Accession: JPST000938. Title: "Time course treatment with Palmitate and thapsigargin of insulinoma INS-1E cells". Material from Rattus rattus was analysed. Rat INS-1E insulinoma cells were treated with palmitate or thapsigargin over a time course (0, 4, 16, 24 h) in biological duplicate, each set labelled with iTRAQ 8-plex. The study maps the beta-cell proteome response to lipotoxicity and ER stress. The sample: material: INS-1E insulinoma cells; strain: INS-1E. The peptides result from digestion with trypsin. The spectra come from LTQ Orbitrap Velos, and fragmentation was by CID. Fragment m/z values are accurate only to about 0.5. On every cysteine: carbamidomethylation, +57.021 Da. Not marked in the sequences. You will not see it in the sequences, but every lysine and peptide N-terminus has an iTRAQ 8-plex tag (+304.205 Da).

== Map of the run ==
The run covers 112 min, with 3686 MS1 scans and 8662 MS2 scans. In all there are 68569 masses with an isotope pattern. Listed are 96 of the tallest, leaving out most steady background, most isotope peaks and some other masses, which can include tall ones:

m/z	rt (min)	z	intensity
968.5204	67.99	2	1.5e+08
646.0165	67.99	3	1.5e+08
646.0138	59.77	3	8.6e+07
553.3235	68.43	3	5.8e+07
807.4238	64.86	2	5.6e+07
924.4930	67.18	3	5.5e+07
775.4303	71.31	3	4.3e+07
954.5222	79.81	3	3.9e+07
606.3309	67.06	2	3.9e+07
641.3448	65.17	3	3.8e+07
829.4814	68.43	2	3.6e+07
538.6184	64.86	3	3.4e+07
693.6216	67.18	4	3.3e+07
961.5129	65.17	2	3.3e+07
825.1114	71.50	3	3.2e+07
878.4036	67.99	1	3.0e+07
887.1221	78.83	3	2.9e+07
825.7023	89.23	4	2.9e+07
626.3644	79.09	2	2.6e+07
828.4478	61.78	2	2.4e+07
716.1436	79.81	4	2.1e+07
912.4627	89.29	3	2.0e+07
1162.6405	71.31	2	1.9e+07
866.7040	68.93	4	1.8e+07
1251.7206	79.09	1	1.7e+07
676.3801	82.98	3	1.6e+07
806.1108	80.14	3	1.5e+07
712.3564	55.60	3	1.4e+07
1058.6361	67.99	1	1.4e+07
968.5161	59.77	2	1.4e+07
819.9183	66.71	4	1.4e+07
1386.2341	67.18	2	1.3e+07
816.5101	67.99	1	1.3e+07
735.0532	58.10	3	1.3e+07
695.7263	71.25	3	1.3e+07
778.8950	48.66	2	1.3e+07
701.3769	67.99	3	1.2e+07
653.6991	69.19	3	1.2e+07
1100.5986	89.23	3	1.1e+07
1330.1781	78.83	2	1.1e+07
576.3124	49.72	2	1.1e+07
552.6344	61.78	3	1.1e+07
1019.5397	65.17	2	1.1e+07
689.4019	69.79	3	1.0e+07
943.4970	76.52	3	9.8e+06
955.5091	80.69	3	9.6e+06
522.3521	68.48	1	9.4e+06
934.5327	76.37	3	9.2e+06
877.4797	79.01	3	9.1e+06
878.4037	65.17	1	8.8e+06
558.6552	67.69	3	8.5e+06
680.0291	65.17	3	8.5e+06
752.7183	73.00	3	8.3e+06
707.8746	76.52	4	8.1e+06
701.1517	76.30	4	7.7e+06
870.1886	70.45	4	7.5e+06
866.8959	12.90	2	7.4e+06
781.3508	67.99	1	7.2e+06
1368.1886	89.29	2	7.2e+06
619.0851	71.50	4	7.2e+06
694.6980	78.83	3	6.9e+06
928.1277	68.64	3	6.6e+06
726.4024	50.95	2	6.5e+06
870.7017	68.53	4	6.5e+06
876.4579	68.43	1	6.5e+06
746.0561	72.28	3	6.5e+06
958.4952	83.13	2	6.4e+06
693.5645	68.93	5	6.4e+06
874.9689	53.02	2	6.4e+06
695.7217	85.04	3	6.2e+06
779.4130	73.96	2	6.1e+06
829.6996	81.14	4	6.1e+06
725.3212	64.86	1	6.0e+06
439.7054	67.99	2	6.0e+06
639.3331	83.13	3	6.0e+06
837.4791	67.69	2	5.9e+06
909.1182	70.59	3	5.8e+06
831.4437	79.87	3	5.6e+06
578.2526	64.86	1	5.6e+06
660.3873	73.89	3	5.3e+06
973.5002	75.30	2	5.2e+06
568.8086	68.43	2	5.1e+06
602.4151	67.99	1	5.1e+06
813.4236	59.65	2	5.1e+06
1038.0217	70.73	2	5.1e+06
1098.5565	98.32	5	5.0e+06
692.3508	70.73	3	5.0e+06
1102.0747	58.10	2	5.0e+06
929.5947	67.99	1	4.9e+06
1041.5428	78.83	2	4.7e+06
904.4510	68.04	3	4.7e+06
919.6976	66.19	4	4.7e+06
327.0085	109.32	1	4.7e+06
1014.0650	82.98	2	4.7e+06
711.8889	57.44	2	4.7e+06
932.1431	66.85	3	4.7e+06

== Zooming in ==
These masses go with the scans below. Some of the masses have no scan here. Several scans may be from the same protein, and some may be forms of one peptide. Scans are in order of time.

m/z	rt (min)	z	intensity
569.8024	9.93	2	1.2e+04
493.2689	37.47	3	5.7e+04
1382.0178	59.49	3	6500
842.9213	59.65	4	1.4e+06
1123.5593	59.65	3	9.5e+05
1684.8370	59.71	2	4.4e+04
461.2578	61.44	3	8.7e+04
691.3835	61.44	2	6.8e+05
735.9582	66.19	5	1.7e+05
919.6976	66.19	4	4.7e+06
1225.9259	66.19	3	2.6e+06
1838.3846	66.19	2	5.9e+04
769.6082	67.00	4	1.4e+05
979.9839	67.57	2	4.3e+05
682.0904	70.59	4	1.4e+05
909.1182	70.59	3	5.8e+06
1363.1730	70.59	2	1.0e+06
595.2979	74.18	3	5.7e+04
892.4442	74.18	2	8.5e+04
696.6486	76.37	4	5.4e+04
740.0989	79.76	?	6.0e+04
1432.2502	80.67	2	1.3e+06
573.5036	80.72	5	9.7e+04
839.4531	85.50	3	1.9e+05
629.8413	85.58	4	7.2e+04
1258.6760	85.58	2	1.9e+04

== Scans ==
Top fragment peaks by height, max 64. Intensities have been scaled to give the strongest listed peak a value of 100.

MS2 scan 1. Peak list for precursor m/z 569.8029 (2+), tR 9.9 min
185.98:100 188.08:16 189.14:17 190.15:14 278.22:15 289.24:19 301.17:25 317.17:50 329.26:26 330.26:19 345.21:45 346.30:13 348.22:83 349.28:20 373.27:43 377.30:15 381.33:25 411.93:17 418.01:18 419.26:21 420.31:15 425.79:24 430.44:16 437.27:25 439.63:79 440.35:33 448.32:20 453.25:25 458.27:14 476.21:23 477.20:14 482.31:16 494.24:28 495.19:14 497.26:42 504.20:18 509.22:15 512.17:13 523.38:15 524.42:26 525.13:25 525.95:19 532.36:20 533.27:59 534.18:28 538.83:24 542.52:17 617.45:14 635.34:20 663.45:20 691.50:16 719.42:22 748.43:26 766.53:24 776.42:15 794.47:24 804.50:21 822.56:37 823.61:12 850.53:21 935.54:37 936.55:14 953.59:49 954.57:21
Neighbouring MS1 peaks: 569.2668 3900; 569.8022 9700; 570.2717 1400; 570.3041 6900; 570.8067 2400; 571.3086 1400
Hits: unassigned

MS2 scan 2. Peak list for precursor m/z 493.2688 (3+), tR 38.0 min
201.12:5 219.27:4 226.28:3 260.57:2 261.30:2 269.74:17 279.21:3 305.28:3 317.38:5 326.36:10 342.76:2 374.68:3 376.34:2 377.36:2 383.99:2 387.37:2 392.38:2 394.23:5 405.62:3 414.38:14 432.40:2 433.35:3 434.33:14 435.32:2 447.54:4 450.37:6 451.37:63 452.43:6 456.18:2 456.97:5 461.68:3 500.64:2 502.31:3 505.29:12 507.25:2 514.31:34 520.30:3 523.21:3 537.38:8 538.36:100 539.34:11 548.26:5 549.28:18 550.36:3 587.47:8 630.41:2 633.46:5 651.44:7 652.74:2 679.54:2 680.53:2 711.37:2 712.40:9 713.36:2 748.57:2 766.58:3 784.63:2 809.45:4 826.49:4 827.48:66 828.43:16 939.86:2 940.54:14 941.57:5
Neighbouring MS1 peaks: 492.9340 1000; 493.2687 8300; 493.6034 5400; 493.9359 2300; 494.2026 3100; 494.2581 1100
Hits: not identified

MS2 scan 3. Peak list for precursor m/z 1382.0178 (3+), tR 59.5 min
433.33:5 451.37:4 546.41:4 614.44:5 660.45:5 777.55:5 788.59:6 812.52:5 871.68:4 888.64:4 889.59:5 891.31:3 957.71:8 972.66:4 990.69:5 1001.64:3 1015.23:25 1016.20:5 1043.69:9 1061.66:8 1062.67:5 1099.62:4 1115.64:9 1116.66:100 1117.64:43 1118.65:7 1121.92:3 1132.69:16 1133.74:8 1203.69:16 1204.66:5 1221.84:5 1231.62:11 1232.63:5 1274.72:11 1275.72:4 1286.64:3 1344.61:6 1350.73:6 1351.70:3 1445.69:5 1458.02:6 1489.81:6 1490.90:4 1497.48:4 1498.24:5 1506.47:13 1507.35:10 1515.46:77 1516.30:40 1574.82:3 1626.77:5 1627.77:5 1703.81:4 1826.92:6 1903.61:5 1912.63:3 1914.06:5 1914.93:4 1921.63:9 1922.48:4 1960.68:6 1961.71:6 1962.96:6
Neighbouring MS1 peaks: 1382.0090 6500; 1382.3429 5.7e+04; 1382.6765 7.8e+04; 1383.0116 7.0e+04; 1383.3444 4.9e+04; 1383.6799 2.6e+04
Hits:
1. QLNQTTAAAATNHTADNGVGAEEETLDPNQYYK: 99%
Protein: Lysine--tRNA ligase (Kars1, Q5XIM7, Rattus norvegicus)
Fragment matches: y1 = 451.37; b2 = 546.41; y2 = 614.44; b3 = 660.45; y3 = 777.55; b4 = 788.59; b5 = 889.59; b16++ or y23+++ = 957.71; b6 = 990.69; y5-H2O = 1001.64; b7 = 1061.66; b7 M+1 = 1062.67; y6-NH3 = 1099.62; b8-NH3 = 1115.64; y6 = 1116.66; y6 M+1 = 1117.64; b8 = 1132.69; b8 M+1 = 1133.74; b9 = 1203.69; b9 M+1 = 1204.66; y7 = 1231.62; y7 M+1 = 1232.63; b10 = 1274.72; b10 M+1 = 1275.72; y8 = 1344.61; y9 = 1445.69; b12 = 1489.81; b12 M+1 = 1490.90; b27-NH3++ or y25++ = 1506.47; y10 = 1574.82; b13 = 1626.77; b13 M+1 = 1627.77; y11 = 1703.81; b16 = 1914.06; b16 M+1 = 1914.93

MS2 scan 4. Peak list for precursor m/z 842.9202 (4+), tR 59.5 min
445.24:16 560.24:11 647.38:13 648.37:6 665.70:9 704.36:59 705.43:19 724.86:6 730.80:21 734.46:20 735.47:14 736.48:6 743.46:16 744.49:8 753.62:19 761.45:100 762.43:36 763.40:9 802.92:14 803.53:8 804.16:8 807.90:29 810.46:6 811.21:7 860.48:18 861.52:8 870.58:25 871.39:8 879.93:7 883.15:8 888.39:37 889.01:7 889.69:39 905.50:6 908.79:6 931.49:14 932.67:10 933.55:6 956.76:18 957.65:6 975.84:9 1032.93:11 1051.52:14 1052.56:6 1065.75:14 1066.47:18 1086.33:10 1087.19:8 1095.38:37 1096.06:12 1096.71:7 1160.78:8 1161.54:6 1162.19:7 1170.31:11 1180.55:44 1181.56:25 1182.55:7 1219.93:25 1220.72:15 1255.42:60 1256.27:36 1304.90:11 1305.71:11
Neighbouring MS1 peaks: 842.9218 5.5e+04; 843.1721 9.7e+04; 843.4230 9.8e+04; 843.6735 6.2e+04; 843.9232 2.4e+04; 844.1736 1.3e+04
Hits:
1. SIDNPGYEPEVVAVHPGGDTVAVGGSDGNVR: 99%
Protein: WD repeat-containing protein 1 (Wdr1, Q5RKI0, Rattus norvegicus)
Fragment matches: y4 = 445.24; y5 = 560.24; y6 = 647.38; y6 M+1 = 648.37; y7 = 704.36; y7 M+1 = 705.43; b4 = 734.46; y8 = 761.45; y8 M+1 = 762.43; y9 = 860.48; y9 M+1 = 861.52; b6-H2O = 870.58; b6-H2O M+1 = 871.39; y19++ = 883.15; b6 = 888.39; y10 = 931.49; b15++ = 956.76; b7 = 1051.52; b7 M+1 = 1052.56; y23++ = 1095.38; b20++ = 1170.31; b8 = 1180.55; b8 M+1 = 1181.56; b21++ = 1219.93; b22++ = 1255.42; b23++ = 1304.90

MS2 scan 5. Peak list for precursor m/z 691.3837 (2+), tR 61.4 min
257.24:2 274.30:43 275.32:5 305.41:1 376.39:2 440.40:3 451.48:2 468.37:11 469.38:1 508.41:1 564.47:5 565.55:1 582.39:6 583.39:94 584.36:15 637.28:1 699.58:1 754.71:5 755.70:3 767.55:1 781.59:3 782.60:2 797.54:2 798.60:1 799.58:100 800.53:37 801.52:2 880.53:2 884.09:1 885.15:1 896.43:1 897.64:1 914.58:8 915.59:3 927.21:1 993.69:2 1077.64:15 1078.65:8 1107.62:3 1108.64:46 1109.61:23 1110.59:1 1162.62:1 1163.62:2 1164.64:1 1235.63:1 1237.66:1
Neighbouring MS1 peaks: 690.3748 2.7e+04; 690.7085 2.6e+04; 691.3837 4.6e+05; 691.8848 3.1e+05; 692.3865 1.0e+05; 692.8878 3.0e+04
Hits:
1. YDPSLLDVR: 99%
Protein: Carbonic anhydrase-related protein (Ca8, Q5PPN4, Rattus norvegicus)
Fragment matches: y2-NH3 = 257.24; y2 = 274.30; a1 = 440.40; b1 = 468.37; b1 M+1 = 469.38; b2 = 583.39; b2 M+1 = 584.36; y7-H2O = 781.59; y7 = 799.58; y7 M+1 = 800.53; b5 = 880.53; y8 = 914.58; y8 M+1 = 915.59; b6 = 993.69; b7 = 1108.64; b7 M+1 = 1109.61

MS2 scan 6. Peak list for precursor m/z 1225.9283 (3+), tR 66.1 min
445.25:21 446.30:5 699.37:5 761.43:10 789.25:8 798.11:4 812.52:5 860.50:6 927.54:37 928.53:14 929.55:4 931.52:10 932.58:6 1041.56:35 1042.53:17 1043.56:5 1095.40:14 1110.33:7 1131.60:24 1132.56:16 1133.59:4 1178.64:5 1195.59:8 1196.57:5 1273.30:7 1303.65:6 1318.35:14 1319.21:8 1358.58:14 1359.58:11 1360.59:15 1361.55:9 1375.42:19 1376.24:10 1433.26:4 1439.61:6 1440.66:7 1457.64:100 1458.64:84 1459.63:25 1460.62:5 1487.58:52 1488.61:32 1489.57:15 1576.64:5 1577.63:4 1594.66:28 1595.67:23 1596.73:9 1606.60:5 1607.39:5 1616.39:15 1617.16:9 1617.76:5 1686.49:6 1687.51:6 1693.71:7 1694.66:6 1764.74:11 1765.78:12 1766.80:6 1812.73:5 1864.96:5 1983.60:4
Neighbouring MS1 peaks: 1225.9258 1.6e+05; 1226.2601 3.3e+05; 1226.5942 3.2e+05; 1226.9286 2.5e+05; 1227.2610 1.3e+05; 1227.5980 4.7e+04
Against scan 4, this peptide measures about 307.11 Da heavier. Shared peaks include scan 4's y4, y8, y9, y10 and y23++. Moved by the same mass: that scan's b6 to 1195.59 (b8 here), b7 to 1358.58 (b9 here), b8 to 1487.58 (b10 here).
Hits:
1. CFSIDNPGYEPEVVAVHPGGDTVAVGGSDGNVR: 99%
Protein: WD repeat-containing protein 1 (Wdr1, Q5RKI0, Rattus norvegicus)
Fragment matches: y4 = 445.25; y4 M+1 = 446.30; b3 = 699.37; y8 = 761.43; y17++ = 798.11; b4 = 812.52; y9 = 860.50; b5 = 927.54; b5 M+1 = 928.53; y10 = 931.52; b16++ or b6 = 1041.56; y23++ = 1095.40; y12 = 1131.60; y12 M+1 = 1132.56; b8 = 1195.59; b8 M+1 = 1196.57; b21++ = 1273.30; y14 = 1303.65; y27++ = 1318.35; b9 = 1358.58; b9 M+1 = 1359.58; y15 = 1360.59; y15 M+1 = 1361.55; y28++ = 1375.42; y16-H2O = 1439.61; y16-NH3 = 1440.66; y16 = 1457.64; y16 M+1 = 1458.64; b10 = 1487.58; b10 M+1 = 1488.61; y17-H2O = 1576.64; y17-H2O M+1 = 1577.63; y17 = 1594.66; y17 M+1 = 1595.67; y32++ = 1606.60; b29++ = 1616.39; y18 = 1693.71; y18 M+1 = 1694.66; y19 = 1764.74; y19 M+1 = 1765.78; b13 = 1812.73

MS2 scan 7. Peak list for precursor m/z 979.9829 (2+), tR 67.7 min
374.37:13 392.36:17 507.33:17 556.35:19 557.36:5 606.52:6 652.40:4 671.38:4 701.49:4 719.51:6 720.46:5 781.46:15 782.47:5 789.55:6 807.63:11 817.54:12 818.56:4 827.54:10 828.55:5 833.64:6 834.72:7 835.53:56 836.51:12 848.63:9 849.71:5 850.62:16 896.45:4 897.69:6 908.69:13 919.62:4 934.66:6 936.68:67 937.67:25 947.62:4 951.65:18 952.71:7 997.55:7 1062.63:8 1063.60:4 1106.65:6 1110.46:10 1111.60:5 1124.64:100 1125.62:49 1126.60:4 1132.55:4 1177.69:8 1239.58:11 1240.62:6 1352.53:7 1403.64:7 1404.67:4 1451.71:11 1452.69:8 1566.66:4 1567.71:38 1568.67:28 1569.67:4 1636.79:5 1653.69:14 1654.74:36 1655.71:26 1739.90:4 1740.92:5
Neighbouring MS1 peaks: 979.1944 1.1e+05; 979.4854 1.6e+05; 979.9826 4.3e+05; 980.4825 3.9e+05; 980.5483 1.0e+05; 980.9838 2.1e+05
Hits:
1. SPACDPTVGVDFFSR: 90%
Protein: small monomeric GTPase (Rab39a, D3ZZP2, Rattus norvegicus)
Fragment matches: b1 = 392.36; y4 = 556.35; y4 M+1 = 557.36; y5 = 671.38; a5 = 807.63; b5-H2O = 817.54; b5-H2O M+1 = 818.56; y7 = 827.54; y7 M+1 = 828.55; b5 = 835.53; b5 M+1 = 836.51; y10-H2O = 1106.65; y10 = 1124.64; y10 M+1 = 1125.62; b8 = 1132.55; y11 = 1239.58; y11 M+1 = 1240.62; b11 = 1403.64; b11 M+1 = 1404.67; y14 = 1567.71; y14 M+1 = 1568.67

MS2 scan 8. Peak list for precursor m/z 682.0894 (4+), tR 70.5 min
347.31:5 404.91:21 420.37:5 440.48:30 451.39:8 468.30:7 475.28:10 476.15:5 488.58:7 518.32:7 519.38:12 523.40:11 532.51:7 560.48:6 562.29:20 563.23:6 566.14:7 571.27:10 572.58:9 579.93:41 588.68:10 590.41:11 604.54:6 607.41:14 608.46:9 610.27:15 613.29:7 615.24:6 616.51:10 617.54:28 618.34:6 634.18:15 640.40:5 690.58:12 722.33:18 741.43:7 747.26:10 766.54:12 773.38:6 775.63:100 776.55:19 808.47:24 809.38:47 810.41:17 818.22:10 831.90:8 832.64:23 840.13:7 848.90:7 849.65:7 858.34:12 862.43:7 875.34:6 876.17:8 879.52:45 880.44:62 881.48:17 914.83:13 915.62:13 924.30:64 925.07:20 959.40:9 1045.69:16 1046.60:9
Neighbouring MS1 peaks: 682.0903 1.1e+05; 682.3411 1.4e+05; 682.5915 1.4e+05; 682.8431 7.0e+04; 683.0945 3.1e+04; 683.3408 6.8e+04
Hits:
1. DVAW[+31.9898]APSIGLPTSTIASCSQDGR: 85%
2. another sequence or form: 15%
Protein: Protein SEC13 homolog (Sec13, Q5XFW8, Rattus norvegicus)
Fragment matches: y3 = 347.31; b1 = 420.37; y4 = 475.28; b2 = 519.38; y5 = 562.29; y5 M+1 = 563.23; b3 = 590.41; y13++ = 690.58; y6 = 722.33; y14++ = 747.26; y15-H2O++ = 766.54; y15++ = 775.63; b4 = 808.47; y7 = 809.38; y7 M+1 = 810.41; y16++ = 831.90; y8-H2O = 862.43; b5 = 879.52; y8 = 880.44; y8 M+1 = 881.48; y18++ = 924.30; b16++ or y19++ = 959.40

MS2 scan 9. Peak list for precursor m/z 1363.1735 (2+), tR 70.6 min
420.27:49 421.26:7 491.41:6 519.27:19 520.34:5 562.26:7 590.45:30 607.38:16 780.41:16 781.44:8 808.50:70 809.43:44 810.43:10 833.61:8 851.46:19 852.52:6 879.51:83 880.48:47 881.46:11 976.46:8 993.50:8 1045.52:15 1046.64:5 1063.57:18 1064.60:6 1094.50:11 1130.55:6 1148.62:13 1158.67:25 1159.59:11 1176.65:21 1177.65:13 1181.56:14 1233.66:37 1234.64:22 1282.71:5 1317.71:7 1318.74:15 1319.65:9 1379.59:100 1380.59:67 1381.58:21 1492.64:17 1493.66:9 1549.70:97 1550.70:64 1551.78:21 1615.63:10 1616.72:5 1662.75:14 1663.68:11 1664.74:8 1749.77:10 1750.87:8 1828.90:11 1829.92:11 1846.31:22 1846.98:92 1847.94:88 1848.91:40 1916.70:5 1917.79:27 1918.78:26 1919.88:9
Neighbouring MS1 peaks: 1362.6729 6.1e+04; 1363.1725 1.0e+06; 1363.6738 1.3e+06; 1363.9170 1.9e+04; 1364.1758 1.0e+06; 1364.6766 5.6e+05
Same neutral mass as scan 8, in a different charge state and at about the same time. The peaks in common include that scan's b1, b2, b3, b4, b5 and y5.
Hits:
1. DVAW[+31.9898]APSIGLPTSTIASCSQDGR: 90%
Protein: Protein SEC13 homolog (Sec13, Q5XFW8, Rattus norvegicus)
Fragment matches: b1 = 420.27; b1 M+1 = 421.26; a2 = 491.41; b2 = 519.27; b2 M+1 = 520.34; y5 = 562.26; b3 = 590.45; a4 = 780.41; b4 = 808.50; a5 = 851.46; b5 = 879.51; b6 = 976.46; y9 = 993.50; b7-H2O = 1045.52; b7-H2O M+1 = 1046.64; b7 = 1063.57; b7 M+1 = 1064.60; y10 = 1094.50; a8 = 1148.62; b8-H2O = 1158.67; b8-H2O M+1 = 1159.59; b8 = 1176.65; b8 M+1 = 1177.65; y11 = 1181.56; b9 = 1233.66; b9 M+1 = 1234.64; y12 = 1282.71; a10 = 1318.74; y13 = 1379.59; y13 M+1 = 1380.59; y14 = 1492.64; y14 M+1 = 1493.66; y15 = 1549.70; y15 M+1 = 1550.70; y16 = 1662.75; y16 M+1 = 1663.68; y17 = 1749.77; y17 M+1 = 1750.87; y18-H2O = 1828.90; y18-H2O M+1 = 1829.92; y18 = 1846.98; y18 M+1 = 1847.94; y19 = 1917.79; y19 M+1 = 1918.78

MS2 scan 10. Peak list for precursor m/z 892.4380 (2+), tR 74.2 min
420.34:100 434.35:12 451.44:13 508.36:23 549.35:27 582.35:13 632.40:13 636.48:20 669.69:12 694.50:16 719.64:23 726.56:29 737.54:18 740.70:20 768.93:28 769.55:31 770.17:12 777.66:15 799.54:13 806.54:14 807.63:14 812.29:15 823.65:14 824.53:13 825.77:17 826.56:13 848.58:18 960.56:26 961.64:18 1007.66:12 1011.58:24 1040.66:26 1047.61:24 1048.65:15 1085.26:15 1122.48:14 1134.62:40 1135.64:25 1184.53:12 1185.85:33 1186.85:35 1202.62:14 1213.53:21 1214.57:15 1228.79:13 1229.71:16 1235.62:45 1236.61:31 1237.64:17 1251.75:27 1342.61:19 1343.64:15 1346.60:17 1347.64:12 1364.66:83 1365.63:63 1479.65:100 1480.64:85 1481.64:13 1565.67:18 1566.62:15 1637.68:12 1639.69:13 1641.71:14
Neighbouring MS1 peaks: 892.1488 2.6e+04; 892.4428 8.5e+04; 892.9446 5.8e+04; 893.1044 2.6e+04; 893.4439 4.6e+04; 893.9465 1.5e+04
Hits:
1. DETSSSFGSFFLR: 99%
Protein: Leucine-rich PPR motif-containing protein, mitochondrial (Lrpprc, Q5SGE0, Rattus norvegicus)
Fragment matches: b1 = 420.34; b2 = 549.35; y4 = 582.35; b3-H2O = 632.40; y6 = 726.56; b4 = 737.54; b5-H2O = 806.54; y8 = 960.56; y8 M+1 = 961.64; y9 = 1047.61; y9 M+1 = 1048.65; y10 = 1134.62; y10 M+1 = 1135.64; b9-H2O = 1184.53; b9 = 1202.62; y11 = 1235.62; y11 M+1 = 1236.61; y12 = 1364.66; y12 M+1 = 1365.63

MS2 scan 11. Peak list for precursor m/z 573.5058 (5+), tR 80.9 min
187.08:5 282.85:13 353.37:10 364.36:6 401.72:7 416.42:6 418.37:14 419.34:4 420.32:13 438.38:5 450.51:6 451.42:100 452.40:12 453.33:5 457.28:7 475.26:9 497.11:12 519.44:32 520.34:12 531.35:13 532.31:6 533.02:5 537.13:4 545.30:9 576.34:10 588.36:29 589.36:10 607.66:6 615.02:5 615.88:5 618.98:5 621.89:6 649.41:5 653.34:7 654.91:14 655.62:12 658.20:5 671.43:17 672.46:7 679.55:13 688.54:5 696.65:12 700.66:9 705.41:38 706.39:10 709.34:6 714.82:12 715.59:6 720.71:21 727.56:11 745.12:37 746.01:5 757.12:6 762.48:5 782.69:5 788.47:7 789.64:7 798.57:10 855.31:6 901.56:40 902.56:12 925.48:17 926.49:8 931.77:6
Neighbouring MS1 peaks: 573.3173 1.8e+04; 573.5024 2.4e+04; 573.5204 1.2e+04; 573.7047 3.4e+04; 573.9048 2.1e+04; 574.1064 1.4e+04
Hits:
1. DVGEPVPFTEPPESFGFYIK: 99%
Protein: Leucine-rich PPR motif-containing protein, mitochondrial (Lrpprc, Q5SGE0, Rattus norvegicus)
Fragment matches: y2++ = 282.85; b4++ = 353.37; y3++ = 364.36; b1 = 420.32; y1 = 451.42; y1 M+1 = 452.40; b2 = 519.44; b2 M+1 = 520.34; b3 = 576.34; b10-H2O++ = 679.55; y9++ = 696.65; b4 = 705.41; b4 M+1 = 706.39; y3 = 727.56; y10++ = 745.12; b6 = 901.56; b6 M+1 = 902.56; y5 = 931.77

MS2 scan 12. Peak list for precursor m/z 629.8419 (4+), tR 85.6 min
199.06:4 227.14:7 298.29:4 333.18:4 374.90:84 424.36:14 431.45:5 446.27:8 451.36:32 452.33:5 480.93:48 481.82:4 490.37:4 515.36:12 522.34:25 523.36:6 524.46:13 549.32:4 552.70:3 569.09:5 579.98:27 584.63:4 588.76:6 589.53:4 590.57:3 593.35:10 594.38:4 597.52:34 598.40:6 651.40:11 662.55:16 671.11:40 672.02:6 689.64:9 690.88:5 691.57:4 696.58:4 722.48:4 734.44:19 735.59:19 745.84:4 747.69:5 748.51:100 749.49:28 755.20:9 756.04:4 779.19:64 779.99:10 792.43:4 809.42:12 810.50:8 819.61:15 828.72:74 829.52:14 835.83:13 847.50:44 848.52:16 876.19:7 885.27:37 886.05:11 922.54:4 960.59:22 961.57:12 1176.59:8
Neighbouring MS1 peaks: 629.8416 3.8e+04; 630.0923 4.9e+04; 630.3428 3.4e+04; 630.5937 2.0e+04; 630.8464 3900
Hits:
1. GQEDLLSEFGQFLPEAK: 99%
Protein: SIN3 transcription regulator family member B (Sin3b, A0ABK0LBX2, Rattus norvegicus)
Fragment matches: y4++ = 374.90; b5++ = 424.36; y5++ = 431.45; y1 = 451.36; y1 M+1 = 452.33; b6++ = 480.93; b2 = 490.37; y2 = 522.34; y2 M+1 = 523.36; b7++ = 524.46; y7++ = 569.09; b8-H2O++ = 579.98; y8++ = 597.52; y3 = 651.40; b9++ = 662.55; y9++ = 671.11; b4 = 734.44; y10++ = 735.59; y4 = 748.51; y4 M+1 = 749.49; b11++ = 755.20; y11++ = 779.19; b12-H2O++ = 819.61; b12++ = 828.72; y12++ = 835.83; b5 = 847.50; b5 M+1 = 848.52; b13-H2O++ = 876.19; b13++ = 885.27; b6 = 960.59; b6 M+1 = 961.57; b8 = 1176.59

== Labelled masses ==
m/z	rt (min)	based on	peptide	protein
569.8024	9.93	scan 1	not assigned	-
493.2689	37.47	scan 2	not assigned	-
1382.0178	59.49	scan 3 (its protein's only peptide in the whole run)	QLNQTTAAAATNHTADNGVGAEEETLDPNQYYK	Kars1 (rests on one peptide)
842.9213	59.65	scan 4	SIDNPGYEPEVVAVHPGGDTVAVGGSDGNVR	Wdr1
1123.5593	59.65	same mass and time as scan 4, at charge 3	SIDNPGYEPEVVAVHPGGDTVAVGGSDGNVR	Wdr1
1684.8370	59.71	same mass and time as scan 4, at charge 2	SIDNPGYEPEVVAVHPGGDTVAVGGSDGNVR	Wdr1
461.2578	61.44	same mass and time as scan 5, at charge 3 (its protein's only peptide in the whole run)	YDPSLLDVR	Ca8 (rests on one peptide)
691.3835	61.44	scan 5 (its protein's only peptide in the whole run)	YDPSLLDVR	Ca8 (rests on one peptide)
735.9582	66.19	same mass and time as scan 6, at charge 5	CFSIDNPGYEPEVVAVHPGGDTVAVGGSDGNVR	Wdr1
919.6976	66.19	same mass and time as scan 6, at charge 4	CFSIDNPGYEPEVVAVHPGGDTVAVGGSDGNVR	Wdr1
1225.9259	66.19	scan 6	CFSIDNPGYEPEVVAVHPGGDTVAVGGSDGNVR	Wdr1
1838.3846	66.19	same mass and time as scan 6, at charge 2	CFSIDNPGYEPEVVAVHPGGDTVAVGGSDGNVR	Wdr1
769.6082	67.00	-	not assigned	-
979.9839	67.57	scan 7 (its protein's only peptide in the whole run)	SPACDPTVGVDFFSR	Rab39a (rests on one peptide)
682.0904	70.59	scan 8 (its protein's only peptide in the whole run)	DVAW[+31.9898]APSIGLPTSTIASCSQDGR	Sec13 (rests on one peptide)
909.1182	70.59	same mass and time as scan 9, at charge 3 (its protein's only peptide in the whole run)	DVAW[+31.9898]APSIGLPTSTIASCSQDGR	Sec13 (rests on one peptide)
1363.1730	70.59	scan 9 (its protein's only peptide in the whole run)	DVAW[+31.9898]APSIGLPTSTIASCSQDGR	Sec13 (rests on one peptide)
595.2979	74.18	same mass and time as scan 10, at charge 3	DETSSSFGSFFLR	Lrpprc
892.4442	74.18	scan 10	DETSSSFGSFFLR	Lrpprc
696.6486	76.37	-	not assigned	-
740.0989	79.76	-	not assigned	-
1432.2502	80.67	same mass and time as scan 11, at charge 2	DVGEPVPFTEPPESFGFYIK	Lrpprc
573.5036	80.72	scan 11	DVGEPVPFTEPPESFGFYIK	Lrpprc
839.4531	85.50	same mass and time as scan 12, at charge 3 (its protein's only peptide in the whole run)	GQEDLLSEFGQFLPEAK	Sin3b (rests on one peptide)
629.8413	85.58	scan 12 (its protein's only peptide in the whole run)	GQEDLLSEFGQFLPEAK	Sin3b (rests on one peptide)
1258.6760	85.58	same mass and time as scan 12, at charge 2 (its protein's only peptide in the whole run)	GQEDLLSEFGQFLPEAK	Sin3b (rests on one peptide)

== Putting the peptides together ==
- Scans 4 and 6: 2 peptides of WD repeat-containing protein 1 (Wdr1, Q5RKI0, Rattus norvegicus). These scans cover residues 438-470 of its 606 residues.
- Scans 10 and 11: 2 peptides of Leucine-rich PPR motif-containing protein, mitochondrial (Lrpprc, Q5SGE0, Rattus norvegicus). These scans cover residues 365-377 and 1363-1382 of its 1392 residues.